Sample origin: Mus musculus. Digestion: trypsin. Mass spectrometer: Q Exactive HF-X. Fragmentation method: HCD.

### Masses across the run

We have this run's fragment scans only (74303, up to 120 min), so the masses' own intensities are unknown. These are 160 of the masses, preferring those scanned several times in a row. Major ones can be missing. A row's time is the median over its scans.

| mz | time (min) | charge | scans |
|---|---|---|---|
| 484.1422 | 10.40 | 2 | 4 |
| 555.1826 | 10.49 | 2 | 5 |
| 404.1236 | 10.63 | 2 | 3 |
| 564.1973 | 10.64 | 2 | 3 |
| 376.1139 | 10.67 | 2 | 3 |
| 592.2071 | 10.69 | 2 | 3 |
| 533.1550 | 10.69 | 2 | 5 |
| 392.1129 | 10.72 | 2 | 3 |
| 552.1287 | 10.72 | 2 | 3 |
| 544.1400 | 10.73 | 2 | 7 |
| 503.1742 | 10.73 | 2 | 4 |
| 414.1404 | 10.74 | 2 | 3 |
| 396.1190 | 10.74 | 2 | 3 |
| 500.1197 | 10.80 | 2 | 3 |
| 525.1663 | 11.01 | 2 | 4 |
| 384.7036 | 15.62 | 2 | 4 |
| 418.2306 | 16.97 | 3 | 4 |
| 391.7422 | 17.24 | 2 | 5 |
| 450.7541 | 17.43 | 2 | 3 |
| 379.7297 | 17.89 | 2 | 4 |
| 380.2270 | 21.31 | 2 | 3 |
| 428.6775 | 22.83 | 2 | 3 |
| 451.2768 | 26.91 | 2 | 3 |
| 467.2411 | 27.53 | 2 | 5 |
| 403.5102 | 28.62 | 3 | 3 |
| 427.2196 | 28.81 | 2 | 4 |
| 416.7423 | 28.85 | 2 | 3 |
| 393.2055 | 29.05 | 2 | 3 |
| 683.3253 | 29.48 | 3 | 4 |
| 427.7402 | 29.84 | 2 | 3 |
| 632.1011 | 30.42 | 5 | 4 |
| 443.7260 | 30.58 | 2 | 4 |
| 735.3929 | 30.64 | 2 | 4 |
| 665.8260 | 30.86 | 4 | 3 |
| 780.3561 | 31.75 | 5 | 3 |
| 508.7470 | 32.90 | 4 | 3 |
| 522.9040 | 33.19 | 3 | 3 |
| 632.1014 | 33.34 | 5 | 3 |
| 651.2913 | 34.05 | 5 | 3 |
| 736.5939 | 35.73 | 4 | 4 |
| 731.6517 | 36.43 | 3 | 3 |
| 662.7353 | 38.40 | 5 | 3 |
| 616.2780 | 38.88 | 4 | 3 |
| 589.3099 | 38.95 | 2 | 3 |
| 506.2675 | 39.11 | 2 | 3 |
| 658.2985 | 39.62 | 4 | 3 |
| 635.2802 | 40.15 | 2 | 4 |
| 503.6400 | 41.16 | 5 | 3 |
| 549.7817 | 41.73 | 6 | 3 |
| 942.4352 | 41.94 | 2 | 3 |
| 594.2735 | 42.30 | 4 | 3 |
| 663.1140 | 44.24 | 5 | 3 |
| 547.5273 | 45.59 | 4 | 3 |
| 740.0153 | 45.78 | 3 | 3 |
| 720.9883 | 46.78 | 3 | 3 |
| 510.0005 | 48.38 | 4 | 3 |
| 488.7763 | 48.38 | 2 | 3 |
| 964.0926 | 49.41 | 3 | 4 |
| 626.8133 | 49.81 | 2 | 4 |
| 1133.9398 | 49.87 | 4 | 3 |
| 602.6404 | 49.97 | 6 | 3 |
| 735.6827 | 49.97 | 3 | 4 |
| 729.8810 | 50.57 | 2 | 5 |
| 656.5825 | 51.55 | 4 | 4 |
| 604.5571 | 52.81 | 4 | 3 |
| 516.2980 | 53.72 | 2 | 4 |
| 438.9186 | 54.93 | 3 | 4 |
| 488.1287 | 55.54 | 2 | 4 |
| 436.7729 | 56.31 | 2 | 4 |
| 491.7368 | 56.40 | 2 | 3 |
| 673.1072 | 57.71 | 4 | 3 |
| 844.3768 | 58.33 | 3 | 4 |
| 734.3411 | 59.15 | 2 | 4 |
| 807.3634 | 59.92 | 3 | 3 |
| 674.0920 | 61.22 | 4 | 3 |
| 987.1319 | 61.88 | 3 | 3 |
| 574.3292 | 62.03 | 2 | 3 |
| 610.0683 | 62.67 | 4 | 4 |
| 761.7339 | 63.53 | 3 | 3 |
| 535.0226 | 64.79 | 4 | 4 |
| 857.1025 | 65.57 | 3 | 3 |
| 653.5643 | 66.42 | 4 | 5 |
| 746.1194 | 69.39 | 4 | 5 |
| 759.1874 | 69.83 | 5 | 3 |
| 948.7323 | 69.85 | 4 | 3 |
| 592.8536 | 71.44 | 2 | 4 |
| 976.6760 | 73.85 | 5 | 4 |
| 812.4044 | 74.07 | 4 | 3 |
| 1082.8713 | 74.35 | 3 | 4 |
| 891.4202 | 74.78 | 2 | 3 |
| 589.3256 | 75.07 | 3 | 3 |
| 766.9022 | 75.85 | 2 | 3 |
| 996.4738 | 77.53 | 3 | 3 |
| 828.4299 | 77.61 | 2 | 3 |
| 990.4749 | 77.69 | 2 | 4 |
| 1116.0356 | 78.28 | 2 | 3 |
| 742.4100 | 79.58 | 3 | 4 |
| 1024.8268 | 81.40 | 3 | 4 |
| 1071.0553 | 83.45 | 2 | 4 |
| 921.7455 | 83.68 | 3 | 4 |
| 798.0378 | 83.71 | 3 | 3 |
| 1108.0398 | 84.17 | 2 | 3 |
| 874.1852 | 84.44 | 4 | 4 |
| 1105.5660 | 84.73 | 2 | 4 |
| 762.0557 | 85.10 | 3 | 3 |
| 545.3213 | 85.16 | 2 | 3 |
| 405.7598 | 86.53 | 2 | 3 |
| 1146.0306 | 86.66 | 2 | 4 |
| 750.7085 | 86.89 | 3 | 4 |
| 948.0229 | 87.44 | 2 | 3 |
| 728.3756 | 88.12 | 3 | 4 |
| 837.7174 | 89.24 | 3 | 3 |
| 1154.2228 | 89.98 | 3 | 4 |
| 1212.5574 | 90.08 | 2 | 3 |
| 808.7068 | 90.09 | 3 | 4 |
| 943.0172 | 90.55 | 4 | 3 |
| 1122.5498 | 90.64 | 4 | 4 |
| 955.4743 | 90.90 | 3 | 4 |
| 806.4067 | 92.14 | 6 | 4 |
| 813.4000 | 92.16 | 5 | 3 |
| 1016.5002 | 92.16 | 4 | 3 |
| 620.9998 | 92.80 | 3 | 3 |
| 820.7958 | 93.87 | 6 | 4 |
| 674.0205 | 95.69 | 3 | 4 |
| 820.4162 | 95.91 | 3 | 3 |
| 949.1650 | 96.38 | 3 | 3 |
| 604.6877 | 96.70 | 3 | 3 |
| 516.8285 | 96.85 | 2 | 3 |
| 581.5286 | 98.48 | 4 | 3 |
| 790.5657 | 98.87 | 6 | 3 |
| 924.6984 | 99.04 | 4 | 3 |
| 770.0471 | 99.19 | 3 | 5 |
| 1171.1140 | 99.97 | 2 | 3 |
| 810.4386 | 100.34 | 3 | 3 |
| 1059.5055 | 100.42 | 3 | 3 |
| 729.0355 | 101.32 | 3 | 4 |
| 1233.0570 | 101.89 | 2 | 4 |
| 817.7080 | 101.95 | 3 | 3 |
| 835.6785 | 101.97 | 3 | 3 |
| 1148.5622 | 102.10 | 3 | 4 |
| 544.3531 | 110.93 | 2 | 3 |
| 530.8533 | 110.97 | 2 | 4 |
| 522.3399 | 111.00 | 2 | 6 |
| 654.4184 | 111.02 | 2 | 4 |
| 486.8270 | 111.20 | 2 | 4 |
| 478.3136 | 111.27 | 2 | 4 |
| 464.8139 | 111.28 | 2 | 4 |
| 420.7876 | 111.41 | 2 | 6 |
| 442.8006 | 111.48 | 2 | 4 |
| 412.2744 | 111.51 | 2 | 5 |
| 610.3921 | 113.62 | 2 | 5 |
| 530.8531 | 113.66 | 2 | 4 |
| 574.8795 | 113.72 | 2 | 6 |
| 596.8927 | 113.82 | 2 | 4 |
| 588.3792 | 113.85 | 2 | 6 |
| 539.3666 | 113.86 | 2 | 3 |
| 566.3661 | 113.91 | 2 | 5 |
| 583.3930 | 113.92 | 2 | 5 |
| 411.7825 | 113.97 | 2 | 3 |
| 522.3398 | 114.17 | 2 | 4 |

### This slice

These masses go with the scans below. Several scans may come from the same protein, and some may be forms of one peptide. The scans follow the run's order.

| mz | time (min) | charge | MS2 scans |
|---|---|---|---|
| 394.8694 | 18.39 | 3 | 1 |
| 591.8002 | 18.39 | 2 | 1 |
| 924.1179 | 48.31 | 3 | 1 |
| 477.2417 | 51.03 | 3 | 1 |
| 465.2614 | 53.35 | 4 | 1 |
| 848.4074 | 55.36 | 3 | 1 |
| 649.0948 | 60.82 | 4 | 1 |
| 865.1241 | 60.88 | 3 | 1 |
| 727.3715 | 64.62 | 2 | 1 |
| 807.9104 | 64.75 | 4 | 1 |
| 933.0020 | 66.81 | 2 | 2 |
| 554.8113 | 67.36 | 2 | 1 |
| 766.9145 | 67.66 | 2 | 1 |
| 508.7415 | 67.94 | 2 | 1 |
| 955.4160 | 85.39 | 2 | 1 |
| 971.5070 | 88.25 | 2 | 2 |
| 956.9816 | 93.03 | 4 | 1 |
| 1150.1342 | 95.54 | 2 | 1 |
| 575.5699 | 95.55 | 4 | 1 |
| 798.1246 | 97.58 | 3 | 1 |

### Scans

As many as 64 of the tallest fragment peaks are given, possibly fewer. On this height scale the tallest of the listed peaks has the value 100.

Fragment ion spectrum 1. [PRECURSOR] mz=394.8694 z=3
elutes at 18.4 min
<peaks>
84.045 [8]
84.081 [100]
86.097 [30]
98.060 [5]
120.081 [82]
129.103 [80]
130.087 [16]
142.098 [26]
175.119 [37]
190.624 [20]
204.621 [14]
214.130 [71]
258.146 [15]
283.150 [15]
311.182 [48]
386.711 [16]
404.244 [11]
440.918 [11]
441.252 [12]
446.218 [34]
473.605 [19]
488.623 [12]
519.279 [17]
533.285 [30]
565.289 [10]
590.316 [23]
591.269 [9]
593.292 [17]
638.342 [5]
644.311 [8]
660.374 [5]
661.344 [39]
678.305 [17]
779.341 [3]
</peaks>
Sequence: MRGTFADKEK
Match confidence: good, 90%
Competing matches: none close
Protein: U2 small nuclear ribonucleoprotein B'' (Snrpb2, Q9CQI7)
Assigned peaks: imm E-H2O at 84.045, imm K-NH3 at 84.081, imm F at 120.081, y1-H2O at 129.103, y1-NH3 at 130.087, y2-H2O at 258.146, y3 at 404.244, b4 at 446.218, y4 at 519.279, a5 at 565.289, y5 at 590.316, b5 at 593.292, b7 at 779.341

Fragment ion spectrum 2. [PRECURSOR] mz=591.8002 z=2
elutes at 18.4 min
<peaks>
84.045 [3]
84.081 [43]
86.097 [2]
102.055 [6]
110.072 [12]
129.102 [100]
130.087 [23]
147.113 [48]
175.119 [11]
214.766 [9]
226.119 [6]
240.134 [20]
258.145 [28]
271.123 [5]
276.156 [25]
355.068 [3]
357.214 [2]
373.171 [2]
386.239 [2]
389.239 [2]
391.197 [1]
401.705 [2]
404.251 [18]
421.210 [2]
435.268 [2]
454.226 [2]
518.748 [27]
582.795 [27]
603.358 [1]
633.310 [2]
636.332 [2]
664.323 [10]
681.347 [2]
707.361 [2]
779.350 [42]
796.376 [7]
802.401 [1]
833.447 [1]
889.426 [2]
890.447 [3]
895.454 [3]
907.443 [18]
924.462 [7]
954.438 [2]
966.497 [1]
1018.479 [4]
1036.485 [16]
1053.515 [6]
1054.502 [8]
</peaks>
Sequence: MRGTFADKEK
Match confidence: firm, 99%
Competing matches: none close
Protein: U2 small nuclear ribonucleoprotein B'' (Snrpb2, Q9CQI7)
Assigned peaks: imm E-H2O at 84.045, imm K-NH3 at 84.081, imm E at 102.055, y1-H2O at 129.102, y1-NH3 at 130.087, y1 at 147.113, y2-H2O at 258.145, b2-NH3 at 271.123, y2 at 276.156, internal-DKE at 373.171, y3-H2O at 386.239, y3 at 404.251, b8(2+) at 454.226, b9(2+) at 518.748, prec-H2O(2+) at 582.795, a6 at 636.332, b6 at 664.323, b7 at 779.350, y8 at 895.454, b8 at 907.443, b9-H2O at 1018.479, b9 at 1036.485

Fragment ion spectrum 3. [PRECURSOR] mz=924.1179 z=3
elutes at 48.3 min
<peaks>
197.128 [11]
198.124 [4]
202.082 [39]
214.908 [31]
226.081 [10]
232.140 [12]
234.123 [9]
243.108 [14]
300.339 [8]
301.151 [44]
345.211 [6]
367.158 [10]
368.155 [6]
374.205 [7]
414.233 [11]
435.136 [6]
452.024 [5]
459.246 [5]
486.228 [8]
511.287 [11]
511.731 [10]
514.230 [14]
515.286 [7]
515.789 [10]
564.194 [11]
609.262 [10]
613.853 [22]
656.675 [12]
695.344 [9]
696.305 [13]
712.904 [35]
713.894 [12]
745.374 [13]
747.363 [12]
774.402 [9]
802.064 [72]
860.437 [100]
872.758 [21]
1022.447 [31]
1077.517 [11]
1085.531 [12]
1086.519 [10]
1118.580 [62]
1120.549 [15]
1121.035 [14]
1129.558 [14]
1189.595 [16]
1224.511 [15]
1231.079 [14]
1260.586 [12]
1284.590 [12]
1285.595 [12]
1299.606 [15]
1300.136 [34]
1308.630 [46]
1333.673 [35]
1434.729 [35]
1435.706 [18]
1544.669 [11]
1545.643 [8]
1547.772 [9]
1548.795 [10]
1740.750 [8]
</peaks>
Sequence: GPPDFSSDEEREPTPVLGSGASVGR[+14.0157]GR
Match confidence: speculative, 35%
Competing matches: something unlisted (fair, 65%)
Protein: Lamina-associated polypeptide 2, isoforms alpha/zeta (Tmpo, Q61033), if the peptide is right
Assigned peaks: internal-GSG at 202.082, y2 at 232.140, b3-H2O at 234.123, b4 at 367.158, y10(2+) at 459.246, internal-PVLGSG at 511.287, b5 at 514.230, y11(2+) at 515.789, b11(2+) at 609.262, y13(2+) at 613.853, y15(2+) at 712.904, y25(3+) at 872.758, y21(2+) at 1085.531, y22-NH3(2+) at 1120.549, y25-H2O(2+) at 1299.606, y25-NH3(2+) at 1300.136, y25(2+) at 1308.630, b14 at 1544.669, b16 at 1740.750

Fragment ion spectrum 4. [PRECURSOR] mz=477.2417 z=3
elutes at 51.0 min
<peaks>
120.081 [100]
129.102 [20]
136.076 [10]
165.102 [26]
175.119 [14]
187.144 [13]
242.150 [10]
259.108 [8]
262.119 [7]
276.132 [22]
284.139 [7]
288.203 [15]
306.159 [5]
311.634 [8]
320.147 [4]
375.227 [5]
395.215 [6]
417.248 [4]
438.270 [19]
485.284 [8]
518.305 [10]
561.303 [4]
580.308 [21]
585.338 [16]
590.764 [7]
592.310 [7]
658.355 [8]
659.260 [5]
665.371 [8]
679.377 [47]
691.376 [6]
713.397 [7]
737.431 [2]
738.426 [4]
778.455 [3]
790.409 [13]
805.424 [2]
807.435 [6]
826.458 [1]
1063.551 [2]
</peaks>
Sequence: TAGHYELPWVEK
Match confidence: fair, 75%
Competing matches: something unlisted (speculative, 25%)
Protein: Replication factor C subunit 2 (Rfc2, Q9WUK4), if the peptide is right
Assigned peaks: y1-H2O at 129.102, imm Y at 136.076, y3 at 375.227, y4 at 561.303, y5 at 658.355, y8 at 1063.551
Probable second peptide in the scan: FQVYELR/2 at m/z 477.76, with y1 at 175.119, b2 at 276.132, y2 at 288.203, y3 at 417.248, y4 at 580.308, y5 at 679.377, y6 at 807.435

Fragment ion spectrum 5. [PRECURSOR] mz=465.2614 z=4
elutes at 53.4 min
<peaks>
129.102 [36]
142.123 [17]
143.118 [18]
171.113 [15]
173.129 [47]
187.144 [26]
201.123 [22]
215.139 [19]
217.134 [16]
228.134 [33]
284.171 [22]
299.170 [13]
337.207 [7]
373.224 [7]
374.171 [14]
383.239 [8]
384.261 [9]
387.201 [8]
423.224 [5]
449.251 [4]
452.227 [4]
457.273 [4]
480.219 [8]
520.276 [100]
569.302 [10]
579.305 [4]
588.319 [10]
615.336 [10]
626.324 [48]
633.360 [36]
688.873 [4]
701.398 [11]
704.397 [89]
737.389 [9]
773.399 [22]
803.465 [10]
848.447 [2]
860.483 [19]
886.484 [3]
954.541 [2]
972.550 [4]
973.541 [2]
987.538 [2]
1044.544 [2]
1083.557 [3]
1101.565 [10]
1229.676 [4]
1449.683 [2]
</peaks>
Sequence: LTVAPFKGGTLFGGEVHK
Match confidence: firm, 99%
Competing matches: none close
Protein: Lamina-associated polypeptide 2, isoforms alpha/zeta (Tmpo, Q61033)
Assigned peaks: y1-H2O at 129.102, a2 at 187.144, b2 at 215.139, y2 at 284.171, internal-PFK at 373.224, y3 at 383.239, y7(2+) at 387.201, y5 at 569.302, y12(2+) at 615.336, y6 at 626.324, y13(2+) at 688.873, y14(2+) at 737.389, y7 at 773.399, y8 at 886.484, b10-H2O at 954.541, b10 at 972.550, y9 at 987.538, y10 at 1044.544, y11-H2O at 1083.557, y11 at 1101.565, y12 at 1229.676

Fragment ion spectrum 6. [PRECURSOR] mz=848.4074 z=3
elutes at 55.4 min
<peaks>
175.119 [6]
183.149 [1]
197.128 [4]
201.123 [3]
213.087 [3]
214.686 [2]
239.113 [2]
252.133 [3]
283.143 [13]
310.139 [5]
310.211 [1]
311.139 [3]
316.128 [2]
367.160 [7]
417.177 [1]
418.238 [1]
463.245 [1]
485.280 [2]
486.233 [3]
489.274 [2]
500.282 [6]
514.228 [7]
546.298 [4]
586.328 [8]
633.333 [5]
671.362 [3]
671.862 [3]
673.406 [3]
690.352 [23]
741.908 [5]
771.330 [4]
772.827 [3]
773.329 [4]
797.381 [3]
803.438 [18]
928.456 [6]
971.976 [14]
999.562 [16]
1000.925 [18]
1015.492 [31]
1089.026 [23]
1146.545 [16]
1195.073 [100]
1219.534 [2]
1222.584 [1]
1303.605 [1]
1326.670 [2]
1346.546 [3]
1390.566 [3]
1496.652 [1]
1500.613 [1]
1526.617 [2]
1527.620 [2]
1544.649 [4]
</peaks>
Sequence: GPPDFSSDEEREPTPVLGSGASVGR
Match confidence: firm, 99%
Competing matches: none close
Protein: Lamina-associated polypeptide 2, isoforms alpha/zeta (Tmpo, Q61033)
Assigned peaks: y1 at 175.119, internal-PV at 197.128, internal-PD at 213.087, b3 at 252.133, internal-PPD at 310.139, internal-PVL at 310.211, b4 at 367.160, y4 at 418.238, a5 at 486.233, y5 at 489.274, y11(2+) at 500.282, b5 at 514.228, y6 at 546.298, y7 at 633.333, y8 at 690.352, y15(2+) at 741.908, b14(2+) at 772.827, b14(2+) 13C at 773.329, y9 at 803.438, y18(2+) at 928.456, y19(2+) at 971.976, y11 at 999.562, y20(2+) at 1015.492, y21(2+) at 1089.026, y22(2+) at 1146.545, y23(2+) at 1195.073, b12 at 1346.546, b14-H2O at 1526.617, b14-NH3 at 1527.620, b14 at 1544.649

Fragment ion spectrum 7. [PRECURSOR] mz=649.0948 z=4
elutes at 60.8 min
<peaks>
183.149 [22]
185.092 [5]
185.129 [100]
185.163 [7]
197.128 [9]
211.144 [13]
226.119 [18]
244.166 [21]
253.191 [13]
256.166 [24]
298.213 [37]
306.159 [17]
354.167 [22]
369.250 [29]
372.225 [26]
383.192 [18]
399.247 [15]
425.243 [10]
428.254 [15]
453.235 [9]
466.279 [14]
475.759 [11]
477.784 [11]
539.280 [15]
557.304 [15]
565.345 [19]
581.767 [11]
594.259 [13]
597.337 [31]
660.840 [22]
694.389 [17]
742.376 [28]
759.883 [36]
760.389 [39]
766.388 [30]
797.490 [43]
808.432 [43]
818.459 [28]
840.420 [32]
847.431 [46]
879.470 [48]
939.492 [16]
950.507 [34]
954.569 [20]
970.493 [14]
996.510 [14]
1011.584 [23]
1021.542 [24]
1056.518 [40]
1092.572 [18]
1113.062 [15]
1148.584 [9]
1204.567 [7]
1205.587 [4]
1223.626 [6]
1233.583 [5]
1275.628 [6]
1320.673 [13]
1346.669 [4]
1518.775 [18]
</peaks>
Sequence: LAIALGDAVNHPTPMAAAANEVYKR
Match confidence: firm, 99%
Competing matches: none close
Protein: Cytokine-like nuclear factor N-PAC (Glyr1, Q922P9)
Assigned peaks: b2 at 185.129, internal-AIA at 256.166, b3 at 298.213, b4 at 369.250, y3 at 466.279, y8(2+) at 475.759, y4 at 565.345, y12(2+) at 660.840, y5 at 694.389, y21(3+) at 742.376, y6 at 808.432, y7 at 879.470, y8 at 950.507, y18(2+) at 970.493, y9 at 1021.542, y20(2+) at 1056.518, y10 at 1092.572, y21(2+) at 1113.062, y22(2+) at 1148.584, y11 at 1223.626, y12 at 1320.673, y14 at 1518.775

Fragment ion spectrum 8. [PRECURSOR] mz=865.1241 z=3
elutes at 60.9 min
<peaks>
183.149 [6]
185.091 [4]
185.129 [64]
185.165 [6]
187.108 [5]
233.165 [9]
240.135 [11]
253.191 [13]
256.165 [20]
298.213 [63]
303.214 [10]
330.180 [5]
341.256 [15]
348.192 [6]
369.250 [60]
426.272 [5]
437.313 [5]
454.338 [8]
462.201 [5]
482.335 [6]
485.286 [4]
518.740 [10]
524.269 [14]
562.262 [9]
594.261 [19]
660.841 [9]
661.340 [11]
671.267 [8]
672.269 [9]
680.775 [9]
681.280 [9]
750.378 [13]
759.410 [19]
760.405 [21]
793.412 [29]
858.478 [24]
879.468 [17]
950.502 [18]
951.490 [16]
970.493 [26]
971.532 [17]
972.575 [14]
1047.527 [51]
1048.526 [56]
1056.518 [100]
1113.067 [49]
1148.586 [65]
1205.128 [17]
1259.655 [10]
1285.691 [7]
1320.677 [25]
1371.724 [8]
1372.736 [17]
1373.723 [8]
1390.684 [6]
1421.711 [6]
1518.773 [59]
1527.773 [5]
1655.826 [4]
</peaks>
Same neutral mass as scan 7, in a different charge state and at about the same time. The peaks in common include that scan's y8, y12, y12(2+), y14, y18(2+), y20(2+), y21(2+) and y22(2+).
Sequence: LAIALGDAVNHPTPMAAAANEVYKR
Match confidence: firm, 99%
Competing matches: none close
Protein: Cytokine-like nuclear factor N-PAC (Glyr1, Q922P9)
Assigned peaks: b2 at 185.129, internal-AIA at 256.165, b3 at 298.213, y2 at 303.214, a4 at 341.256, b4 at 369.250, a5 at 454.338, b5 at 482.335, y12(2+) at 660.841, y12(2+) 13C at 661.340, y7 at 879.468, y8 at 950.502, y18(2+) at 970.493, y20(2+) at 1056.518, y21(2+) at 1113.067, y22(2+) at 1148.586, y23(2+) at 1205.128, y12 at 1320.677, y13 at 1421.711, y14 at 1518.773, y15 at 1655.826

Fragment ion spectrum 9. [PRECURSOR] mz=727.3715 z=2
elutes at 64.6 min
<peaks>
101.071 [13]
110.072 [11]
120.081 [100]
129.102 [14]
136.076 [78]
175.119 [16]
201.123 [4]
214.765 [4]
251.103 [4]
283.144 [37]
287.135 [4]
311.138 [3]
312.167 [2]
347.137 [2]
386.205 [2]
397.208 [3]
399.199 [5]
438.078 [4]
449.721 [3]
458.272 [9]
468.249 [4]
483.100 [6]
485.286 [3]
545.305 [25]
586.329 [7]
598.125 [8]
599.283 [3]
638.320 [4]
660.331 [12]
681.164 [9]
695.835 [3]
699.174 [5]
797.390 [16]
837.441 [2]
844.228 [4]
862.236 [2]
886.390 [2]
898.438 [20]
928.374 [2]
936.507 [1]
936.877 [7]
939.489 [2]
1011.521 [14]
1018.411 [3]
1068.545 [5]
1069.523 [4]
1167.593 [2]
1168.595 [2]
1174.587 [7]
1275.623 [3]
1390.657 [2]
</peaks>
Sequence: ASQVEQVLMAYSK
Match confidence: firm, 99%
Competing matches: none close
Protein: ATP-dependent DNA helicase DDX11 (Ddx11, Q6AXC6)
Assigned peaks: imm Q at 101.071, y1-H2O at 129.102, imm Y at 136.076, b3 at 287.135, b4 at 386.205, y3 at 397.208, y4 at 468.249, y5 at 599.283, b8-H2O at 837.441, y8 at 939.489, y9 at 1068.545, y10 at 1167.593, y10 13C at 1168.595

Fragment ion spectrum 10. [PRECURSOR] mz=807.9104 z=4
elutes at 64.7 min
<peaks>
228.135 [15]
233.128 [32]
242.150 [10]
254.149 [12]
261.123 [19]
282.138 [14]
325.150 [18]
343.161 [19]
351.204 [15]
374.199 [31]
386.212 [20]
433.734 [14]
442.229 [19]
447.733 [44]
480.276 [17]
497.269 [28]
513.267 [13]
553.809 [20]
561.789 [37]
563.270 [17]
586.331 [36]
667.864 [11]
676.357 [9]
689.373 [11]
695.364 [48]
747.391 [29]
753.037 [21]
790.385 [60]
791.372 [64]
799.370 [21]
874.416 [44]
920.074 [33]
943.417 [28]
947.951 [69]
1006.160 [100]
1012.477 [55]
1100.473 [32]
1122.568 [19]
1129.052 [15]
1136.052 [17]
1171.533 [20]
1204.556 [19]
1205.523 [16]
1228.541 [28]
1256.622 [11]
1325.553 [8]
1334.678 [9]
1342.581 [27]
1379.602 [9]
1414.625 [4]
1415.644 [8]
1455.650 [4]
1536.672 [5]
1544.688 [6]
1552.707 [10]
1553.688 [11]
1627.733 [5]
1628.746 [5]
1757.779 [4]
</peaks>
Sequence: LVPGRHDIAFVEFENDGQAGAARDALQGFK
Match confidence: good, 90%
Competing matches: none close
Protein: U2 small nuclear ribonucleoprotein B'' (Snrpb2, Q9CQI7)
Assigned peaks: internal-VPG at 254.149, y3 at 351.204, b9(2+) at 480.276, b10(2+) at 553.809, internal-PGRHD at 563.270, b12(2+) at 667.864, internal-PGRHDI at 676.357, y14(2+) at 695.364, y17(2+) at 874.416, y18(2+) at 947.951, y28(3+) at 1006.160, y19(2+) at 1012.477

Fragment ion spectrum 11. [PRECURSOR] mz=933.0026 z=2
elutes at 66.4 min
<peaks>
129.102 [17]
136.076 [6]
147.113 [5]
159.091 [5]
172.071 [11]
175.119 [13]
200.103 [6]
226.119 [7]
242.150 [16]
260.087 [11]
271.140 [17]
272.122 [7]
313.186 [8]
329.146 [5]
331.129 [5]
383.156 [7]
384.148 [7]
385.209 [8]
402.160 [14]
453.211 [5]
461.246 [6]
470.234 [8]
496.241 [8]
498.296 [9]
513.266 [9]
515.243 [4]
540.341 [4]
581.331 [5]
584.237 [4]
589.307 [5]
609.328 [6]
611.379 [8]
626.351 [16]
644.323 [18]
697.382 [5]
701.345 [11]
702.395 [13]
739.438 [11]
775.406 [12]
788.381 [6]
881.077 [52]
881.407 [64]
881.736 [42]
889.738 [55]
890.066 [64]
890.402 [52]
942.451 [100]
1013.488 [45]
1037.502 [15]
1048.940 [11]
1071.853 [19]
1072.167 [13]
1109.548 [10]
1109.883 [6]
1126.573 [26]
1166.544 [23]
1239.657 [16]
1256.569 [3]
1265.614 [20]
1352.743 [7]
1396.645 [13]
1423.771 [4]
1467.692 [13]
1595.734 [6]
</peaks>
Sequence: LQAEALLLAPGSGPPSSEK
Match confidence: firm, 99%
Competing matches: none close
Protein: ATP-dependent DNA helicase DDX11 (Ddx11, Q6AXC6)
Assigned peaks: y1-H2O at 129.102, y1 at 147.113, internal-APG at 226.119, b2 at 242.150, internal-AEA at 272.122, b3 at 313.186, internal-QAE at 329.146, internal-AEAL at 385.209, b5-NH3 at 496.241, b5 at 513.266, b6-NH3 at 609.328, b6 at 626.351, y6 at 644.323, y7 at 701.345, b7 at 739.438, y8 at 788.381, y10 at 942.451, y11 at 1013.488, y12-NH3 at 1109.548, y12 at 1126.573, y13 at 1239.657, y14 at 1352.743, y15 at 1423.771
Probable second peptide in the scan: NGVQAMVEFDSVQSAQR/2 at m/z 933.44, with b2 at 172.071, y1 at 175.119, b3 at 271.140, y4 at 461.246, b5 at 470.234, y5 at 589.307, y7 at 775.406, y9 at 1037.502, y10 at 1166.544, y11 at 1265.614, y12 at 1396.645, y13 at 1467.692

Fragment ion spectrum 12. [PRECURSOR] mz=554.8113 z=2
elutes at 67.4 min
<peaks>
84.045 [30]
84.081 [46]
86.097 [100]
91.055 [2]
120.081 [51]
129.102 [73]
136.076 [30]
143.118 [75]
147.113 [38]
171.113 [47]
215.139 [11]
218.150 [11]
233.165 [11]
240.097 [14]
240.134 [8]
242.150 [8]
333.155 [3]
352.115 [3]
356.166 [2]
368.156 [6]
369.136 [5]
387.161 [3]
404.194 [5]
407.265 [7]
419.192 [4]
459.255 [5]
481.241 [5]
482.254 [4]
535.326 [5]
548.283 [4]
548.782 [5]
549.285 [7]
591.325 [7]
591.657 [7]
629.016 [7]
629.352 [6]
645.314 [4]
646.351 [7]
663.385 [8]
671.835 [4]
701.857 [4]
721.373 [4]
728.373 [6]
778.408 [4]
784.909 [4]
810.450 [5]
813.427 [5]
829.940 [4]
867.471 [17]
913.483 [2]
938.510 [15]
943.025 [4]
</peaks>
Sequence: GLAGFQQFLK
Match confidence: firm, 99%
Competing matches: none close
Protein: ATP-dependent DNA helicase DDX11 (Ddx11, Q6AXC6)
Assigned peaks: imm Q-NH3 at 84.045, imm K-NH3 at 84.081, imm L/I at 86.097, imm F at 120.081, y1-H2O at 129.102, a2 at 143.118, y1 at 147.113, b2 at 171.113, b3 at 242.150, internal-GFQ at 333.155, internal-FQQ at 404.194, y3 at 407.265, y4 at 535.326, y5-NH3 at 646.351, y5 at 663.385, y6 at 810.450, y7 at 867.471, y8 at 938.510

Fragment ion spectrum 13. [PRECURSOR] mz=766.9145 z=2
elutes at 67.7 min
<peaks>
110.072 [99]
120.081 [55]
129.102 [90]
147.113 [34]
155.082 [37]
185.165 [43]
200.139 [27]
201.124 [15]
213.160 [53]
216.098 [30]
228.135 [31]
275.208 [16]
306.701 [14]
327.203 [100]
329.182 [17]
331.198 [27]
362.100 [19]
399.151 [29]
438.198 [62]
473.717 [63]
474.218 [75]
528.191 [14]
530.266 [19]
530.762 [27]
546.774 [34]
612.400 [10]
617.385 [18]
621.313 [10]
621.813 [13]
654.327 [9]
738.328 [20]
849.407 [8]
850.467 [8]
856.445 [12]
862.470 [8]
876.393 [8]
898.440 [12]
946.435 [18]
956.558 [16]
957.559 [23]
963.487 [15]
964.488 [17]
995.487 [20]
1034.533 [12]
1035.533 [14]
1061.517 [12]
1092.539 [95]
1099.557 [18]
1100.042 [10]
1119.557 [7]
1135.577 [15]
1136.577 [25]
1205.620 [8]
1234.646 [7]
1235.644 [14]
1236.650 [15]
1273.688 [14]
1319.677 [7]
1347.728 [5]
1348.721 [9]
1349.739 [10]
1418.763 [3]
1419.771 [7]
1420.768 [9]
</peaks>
Sequence: unidentified

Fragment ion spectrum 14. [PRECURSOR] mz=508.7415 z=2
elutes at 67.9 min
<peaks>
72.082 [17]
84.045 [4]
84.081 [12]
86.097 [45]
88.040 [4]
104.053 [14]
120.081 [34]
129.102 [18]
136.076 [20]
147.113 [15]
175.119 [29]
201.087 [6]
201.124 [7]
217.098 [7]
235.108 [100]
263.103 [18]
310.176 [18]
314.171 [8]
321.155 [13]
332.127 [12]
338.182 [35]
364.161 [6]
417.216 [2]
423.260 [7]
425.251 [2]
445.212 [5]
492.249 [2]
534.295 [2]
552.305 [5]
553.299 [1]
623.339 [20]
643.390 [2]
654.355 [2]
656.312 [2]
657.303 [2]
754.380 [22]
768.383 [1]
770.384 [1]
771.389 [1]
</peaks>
Sequence: DFMAELYK
Match confidence: firm, 99%
Competing matches: none close
Protein: ATP-dependent DNA helicase DDX11 (Ddx11, Q6AXC6)
Assigned peaks: imm E-H2O at 84.045, imm K-NH3 at 84.081, imm L/I at 86.097, a1 at 88.040, imm M at 104.053, imm F at 120.081, y1-H2O at 129.102, imm Y at 136.076, y1 at 147.113, internal-AE at 201.087, a2 at 235.108, b2 at 263.103, y2 at 310.176, internal-AEL at 314.171, internal-MAE at 332.127, y3 at 423.260, internal-MAEL at 445.212, y4-H2O at 534.295, y4 at 552.305, y5 at 623.339, y6 at 754.380

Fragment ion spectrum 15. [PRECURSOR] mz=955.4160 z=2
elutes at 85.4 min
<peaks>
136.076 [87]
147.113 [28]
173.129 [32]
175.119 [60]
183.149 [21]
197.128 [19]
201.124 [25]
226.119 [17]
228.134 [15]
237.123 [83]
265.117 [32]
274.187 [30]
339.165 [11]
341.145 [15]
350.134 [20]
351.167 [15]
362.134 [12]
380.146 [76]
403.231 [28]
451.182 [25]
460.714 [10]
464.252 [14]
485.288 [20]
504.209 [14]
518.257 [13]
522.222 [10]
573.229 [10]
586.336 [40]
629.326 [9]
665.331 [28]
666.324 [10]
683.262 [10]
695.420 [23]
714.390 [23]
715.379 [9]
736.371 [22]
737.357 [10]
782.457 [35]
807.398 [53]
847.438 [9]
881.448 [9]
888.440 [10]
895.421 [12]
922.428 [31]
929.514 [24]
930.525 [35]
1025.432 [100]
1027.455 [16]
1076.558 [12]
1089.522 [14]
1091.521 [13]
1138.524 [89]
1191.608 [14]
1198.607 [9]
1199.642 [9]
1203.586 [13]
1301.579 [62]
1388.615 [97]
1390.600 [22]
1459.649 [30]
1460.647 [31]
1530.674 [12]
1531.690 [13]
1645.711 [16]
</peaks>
Sequence: TYDAASYLCDAAFDEVR
Match confidence: firm, 99%
Competing matches: none close
Protein: Lamina-associated polypeptide 2, isoforms alpha/zeta (Tmpo, Q61033)
Assigned peaks: imm Y at 136.076, y1 at 175.119, a2 at 237.123, b2 at 265.117, y2 at 274.187, internal-YDA at 350.134, b3-H2O at 362.134, b3 at 380.146, y3 at 403.231, b4 at 451.182, b5-H2O at 504.209, y4 at 518.257, b5 at 522.222, y5 at 665.331, y6 at 736.371, y7 at 807.398, y8 at 922.428, y9 at 1025.432, y10 at 1138.524, y11 at 1301.579, y12 at 1388.615, y13 at 1459.649, y13 13C at 1460.647, y14 at 1530.674, y14 13C at 1531.690, y15 at 1645.711

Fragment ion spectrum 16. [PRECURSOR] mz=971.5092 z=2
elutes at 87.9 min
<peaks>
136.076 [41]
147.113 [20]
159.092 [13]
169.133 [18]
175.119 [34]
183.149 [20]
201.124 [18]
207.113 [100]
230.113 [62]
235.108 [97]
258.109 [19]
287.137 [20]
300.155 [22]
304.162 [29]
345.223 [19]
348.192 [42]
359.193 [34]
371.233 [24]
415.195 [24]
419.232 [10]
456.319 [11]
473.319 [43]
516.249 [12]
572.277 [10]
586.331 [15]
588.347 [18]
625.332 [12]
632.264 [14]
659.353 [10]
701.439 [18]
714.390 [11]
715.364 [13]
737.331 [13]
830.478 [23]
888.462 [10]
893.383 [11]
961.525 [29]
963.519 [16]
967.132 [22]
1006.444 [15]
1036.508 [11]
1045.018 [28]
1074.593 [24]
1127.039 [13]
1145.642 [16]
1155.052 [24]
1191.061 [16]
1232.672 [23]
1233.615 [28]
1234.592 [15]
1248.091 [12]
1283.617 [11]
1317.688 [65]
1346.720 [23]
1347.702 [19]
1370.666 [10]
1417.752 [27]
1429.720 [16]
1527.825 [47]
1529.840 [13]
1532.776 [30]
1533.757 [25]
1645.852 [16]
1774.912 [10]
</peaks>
Sequence: TQGQPLPGTVLIENLCMK
Match confidence: good, 90%
Competing matches: none close
Protein: ATP-dependent DNA helicase DDX11 (Ddx11, Q6AXC6)
Assigned peaks: y1 at 147.113, b2 at 230.113, b3 at 287.137, b4 at 415.195, b6 at 625.332, y12(2+) at 659.353, y6 at 737.331, b10-H2O at 961.525, b11-H2O at 1074.593, y12 at 1317.688, y14 at 1527.825

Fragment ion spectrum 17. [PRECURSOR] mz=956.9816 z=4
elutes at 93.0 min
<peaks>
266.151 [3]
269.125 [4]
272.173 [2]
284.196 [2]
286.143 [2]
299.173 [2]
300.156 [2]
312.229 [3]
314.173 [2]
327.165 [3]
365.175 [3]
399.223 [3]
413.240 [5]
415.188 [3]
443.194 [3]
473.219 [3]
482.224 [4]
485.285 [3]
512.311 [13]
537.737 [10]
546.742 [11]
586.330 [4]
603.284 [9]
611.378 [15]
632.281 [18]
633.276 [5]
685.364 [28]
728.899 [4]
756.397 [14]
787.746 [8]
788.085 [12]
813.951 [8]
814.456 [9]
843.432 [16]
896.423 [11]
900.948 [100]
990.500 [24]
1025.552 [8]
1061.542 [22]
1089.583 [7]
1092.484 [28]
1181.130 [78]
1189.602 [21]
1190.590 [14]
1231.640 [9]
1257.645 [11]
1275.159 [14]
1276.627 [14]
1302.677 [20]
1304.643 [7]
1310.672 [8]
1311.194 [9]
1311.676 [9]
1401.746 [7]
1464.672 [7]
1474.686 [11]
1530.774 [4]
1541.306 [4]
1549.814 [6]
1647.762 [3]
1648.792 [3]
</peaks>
Sequence: SARDCVPFSELASTPSGAFFQGISFPEISTRPPLGR
Match confidence: good, 90%
Competing matches: none close
Protein: Lamina-associated polypeptide 2, isoforms alpha/zeta (Tmpo, Q61033)
Assigned peaks: internal-QGI at 299.173, internal-ELA at 314.173, b7(2+) at 365.175, b9-H2O(2+) at 473.219, b9(2+) at 482.224, b10-H2O(2+) at 537.737, b10(2+) at 546.742, b11(2+) at 603.284, b6 at 632.281, y13(2+) at 728.899, y22(3+) at 787.746, y22(3+) 13C at 788.085, y15(2+) at 813.951, y15(2+) 13C at 814.456, b10 at 1092.484, y22(2+) at 1181.130, y23(2+) at 1231.640, y24(2+) at 1275.159, y25(2+) at 1310.672, b14 at 1464.672, b16 at 1648.792

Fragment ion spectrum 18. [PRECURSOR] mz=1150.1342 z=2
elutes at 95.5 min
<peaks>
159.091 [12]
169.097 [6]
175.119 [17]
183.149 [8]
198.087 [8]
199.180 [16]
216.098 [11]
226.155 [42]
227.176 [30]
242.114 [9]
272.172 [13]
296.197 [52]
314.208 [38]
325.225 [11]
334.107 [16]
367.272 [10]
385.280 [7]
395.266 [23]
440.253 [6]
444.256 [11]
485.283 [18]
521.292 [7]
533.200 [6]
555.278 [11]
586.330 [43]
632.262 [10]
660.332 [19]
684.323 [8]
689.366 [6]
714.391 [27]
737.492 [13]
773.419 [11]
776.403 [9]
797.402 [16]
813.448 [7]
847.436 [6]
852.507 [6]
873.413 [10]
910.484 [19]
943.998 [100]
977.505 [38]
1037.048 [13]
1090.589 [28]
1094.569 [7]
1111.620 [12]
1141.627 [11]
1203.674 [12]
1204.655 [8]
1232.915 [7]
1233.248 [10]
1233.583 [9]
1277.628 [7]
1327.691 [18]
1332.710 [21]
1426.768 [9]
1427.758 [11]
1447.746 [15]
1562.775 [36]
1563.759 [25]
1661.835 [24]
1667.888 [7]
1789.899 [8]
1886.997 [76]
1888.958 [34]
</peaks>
Sequence: ILSVPKVDDEILGFISEATPR
Match confidence: firm, 99%
Competing matches: none close
Protein: Lamina-associated polypeptide 2, isoforms alpha/zeta (Tmpo, Q61033)
Assigned peaks: y1 at 175.119, a2 at 199.180, internal-PK at 226.155, b2 at 227.176, y2 at 272.172, b3-H2O at 296.197, b3 at 314.208, internal-VPK at 325.225, b4-H2O at 395.266, internal-PKVD at 440.253, y4 at 444.256, internal-PKVDD at 555.278, y6 at 660.332, internal-PKVDDE at 684.323, b7 at 737.492, y7 at 773.419, y17(2+) at 943.998, y9 at 977.505, y19(2+) at 1037.048, y10 at 1090.589, prec-NH3(2+) at 1141.627, y11 at 1203.674, y12 at 1332.710, y13 at 1447.746, y14 at 1562.775, y15 at 1661.835, y17 at 1886.997

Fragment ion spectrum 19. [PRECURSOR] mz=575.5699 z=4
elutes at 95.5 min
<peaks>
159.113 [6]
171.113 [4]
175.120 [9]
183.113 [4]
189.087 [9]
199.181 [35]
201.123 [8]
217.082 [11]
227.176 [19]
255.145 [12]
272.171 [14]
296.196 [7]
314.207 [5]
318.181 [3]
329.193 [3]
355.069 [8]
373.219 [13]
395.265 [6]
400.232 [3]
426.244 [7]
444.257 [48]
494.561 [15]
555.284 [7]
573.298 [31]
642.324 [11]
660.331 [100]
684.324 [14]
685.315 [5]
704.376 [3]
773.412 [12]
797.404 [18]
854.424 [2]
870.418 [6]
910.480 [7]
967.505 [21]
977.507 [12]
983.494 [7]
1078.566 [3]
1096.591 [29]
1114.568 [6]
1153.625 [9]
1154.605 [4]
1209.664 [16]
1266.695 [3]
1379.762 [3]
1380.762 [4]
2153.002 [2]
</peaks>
The same neutral mass as scan 18, at another charge and at about the same time. Recurring here: that scan's b2, b3, y1, y2, y4, y6, y7 and y9.
Sequence: ILSVPKVDDEILGFISEATPR
Match confidence: firm, 99%
Competing matches: none close
Protein: Lamina-associated polypeptide 2, isoforms alpha/zeta (Tmpo, Q61033)
Assigned peaks: internal-LG at 171.113, y1 at 175.120, internal-LS-H2O at 183.113, internal-SE-CO at 189.087, a2 at 199.181, internal-LS at 201.123, internal-SE at 217.082, b2 at 227.176, y2-NH3 at 255.145, y2 at 272.171, b3-H2O at 296.196, b3 at 314.207, internal-LGF at 318.181, y3 at 373.219, b4-H2O at 395.265, y4-H2O at 426.244, y4 at 444.257, y5-H2O at 555.284, y5 at 573.298, y6-H2O at 642.324, y6 at 660.331, internal-PKVDDE at 684.324, y7 at 773.412, y9 at 977.507, b10-H2O at 1078.566, b10 at 1096.591, b11 at 1209.664, b13 at 1379.762, b13 13C at 1380.762

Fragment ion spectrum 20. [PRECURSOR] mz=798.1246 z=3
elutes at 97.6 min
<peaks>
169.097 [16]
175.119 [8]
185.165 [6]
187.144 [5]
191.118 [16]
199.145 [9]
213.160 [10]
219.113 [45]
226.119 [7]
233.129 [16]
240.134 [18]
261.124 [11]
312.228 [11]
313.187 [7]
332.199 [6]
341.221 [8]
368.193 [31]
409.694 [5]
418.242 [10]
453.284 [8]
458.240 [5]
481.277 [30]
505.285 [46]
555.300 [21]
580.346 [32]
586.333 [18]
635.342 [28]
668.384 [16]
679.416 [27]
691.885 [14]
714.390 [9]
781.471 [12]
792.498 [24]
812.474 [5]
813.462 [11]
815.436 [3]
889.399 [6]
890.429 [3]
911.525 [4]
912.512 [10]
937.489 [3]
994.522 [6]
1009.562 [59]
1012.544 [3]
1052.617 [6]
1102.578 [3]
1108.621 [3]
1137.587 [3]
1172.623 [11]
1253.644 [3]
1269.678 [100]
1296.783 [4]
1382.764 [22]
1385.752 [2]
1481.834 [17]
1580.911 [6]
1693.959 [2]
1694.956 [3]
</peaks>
Sequence: FAIPAAQLVVLPYPMLLHAATR
Match confidence: firm, 99%
Competing matches: none close
Protein: ATP-dependent DNA helicase DDX11 (Ddx11, Q6AXC6)
Assigned peaks: internal-PA at 169.097, y1 at 175.119, internal-LV-CO at 185.165, a2 at 191.118, internal-VV at 199.145, internal-LV at 213.160, b2 at 219.113, internal-PY-CO at 233.129, internal-PAA at 240.134, internal-PY at 261.124, internal-LVV at 312.228, internal-AQL at 313.187, b3 at 332.199, internal-QLV at 341.221, internal-PAAQ at 368.193, y4 at 418.242, internal-PAAQL at 481.277, y9(2+) at 505.285, y5 at 555.300, internal-PAAQLV at 580.346, y11(2+) at 635.342, y6 at 668.384, y12(2+) at 691.885, y7 at 781.471, b8 at 812.474, b9 at 911.525, y8 at 912.512, y9 at 1009.562, y10 at 1172.623, y11 at 1269.678, y12 at 1382.764, y13 at 1481.834, y14 at 1580.911

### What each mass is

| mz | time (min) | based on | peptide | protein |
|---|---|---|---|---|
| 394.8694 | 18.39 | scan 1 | MRGTFADKEK | Snrpb2 |
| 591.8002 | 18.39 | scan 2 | MRGTFADKEK | Snrpb2 |
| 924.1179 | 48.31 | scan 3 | GPPDFSSDEEREPTPVLGSGASVGR[+14.0157]GR (only a guess) | Tmpo, if the peptide is right |
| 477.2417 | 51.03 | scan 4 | TAGHYELPWVEK (uncertain) | Rfc2, if the peptide is right |
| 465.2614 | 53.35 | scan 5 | LTVAPFKGGTLFGGEVHK | Tmpo |
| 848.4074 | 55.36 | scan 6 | GPPDFSSDEEREPTPVLGSGASVGR | Tmpo |
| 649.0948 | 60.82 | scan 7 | LAIALGDAVNHPTPMAAAANEVYKR | Glyr1 |
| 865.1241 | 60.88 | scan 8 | LAIALGDAVNHPTPMAAAANEVYKR | Glyr1 |
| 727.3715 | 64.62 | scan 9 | ASQVEQVLMAYSK | Ddx11 |
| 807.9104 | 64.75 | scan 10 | LVPGRHDIAFVEFENDGQAGAARDALQGFK | Snrpb2 |
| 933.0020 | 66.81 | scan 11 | LQAEALLLAPGSGPPSSEK | Ddx11 |
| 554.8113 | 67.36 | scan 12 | GLAGFQQFLK | Ddx11 |
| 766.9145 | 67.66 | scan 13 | unknown | - |
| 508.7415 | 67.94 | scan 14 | DFMAELYK | Ddx11 |
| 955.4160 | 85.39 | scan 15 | TYDAASYLCDAAFDEVR | Tmpo |
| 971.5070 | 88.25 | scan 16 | TQGQPLPGTVLIENLCMK | Ddx11 |
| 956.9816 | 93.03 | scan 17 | SARDCVPFSELASTPSGAFFQGISFPEISTRPPLGR | Tmpo |
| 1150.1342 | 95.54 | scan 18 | ILSVPKVDDEILGFISEATPR | Tmpo |
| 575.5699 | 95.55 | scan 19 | ILSVPKVDDEILGFISEATPR | Tmpo |
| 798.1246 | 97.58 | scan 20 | FAIPAAQLVVLPYPMLLHAATR | Ddx11 |

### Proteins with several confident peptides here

- Scans 1, 2 and 10: 2 peptides of U2 small nuclear ribonucleoprotein B'' (Snrpb2, Q9CQI7). These scans cover residues 94-103 and 182-211 of its 225 residues.
- Scans 5, 6, 15, 17, 18 and 19: 5 peptides of Lamina-associated polypeptide 2, isoforms alpha/zeta (Tmpo, Q61033). These scans cover residues 61-85, 198-233, 529-549, 620-636 and 667-684 of its 693 residues. Scan 3 may belong here too.
- Scans 9, 11, 12, 14, 16 and 20: 6 peptides of ATP-dependent DNA helicase DDX11 (Ddx11, Q6AXC6). These scans cover residues 25-32, 70-88, 354-375, 527-536, 740-752 and 820-837 of its 906 residues.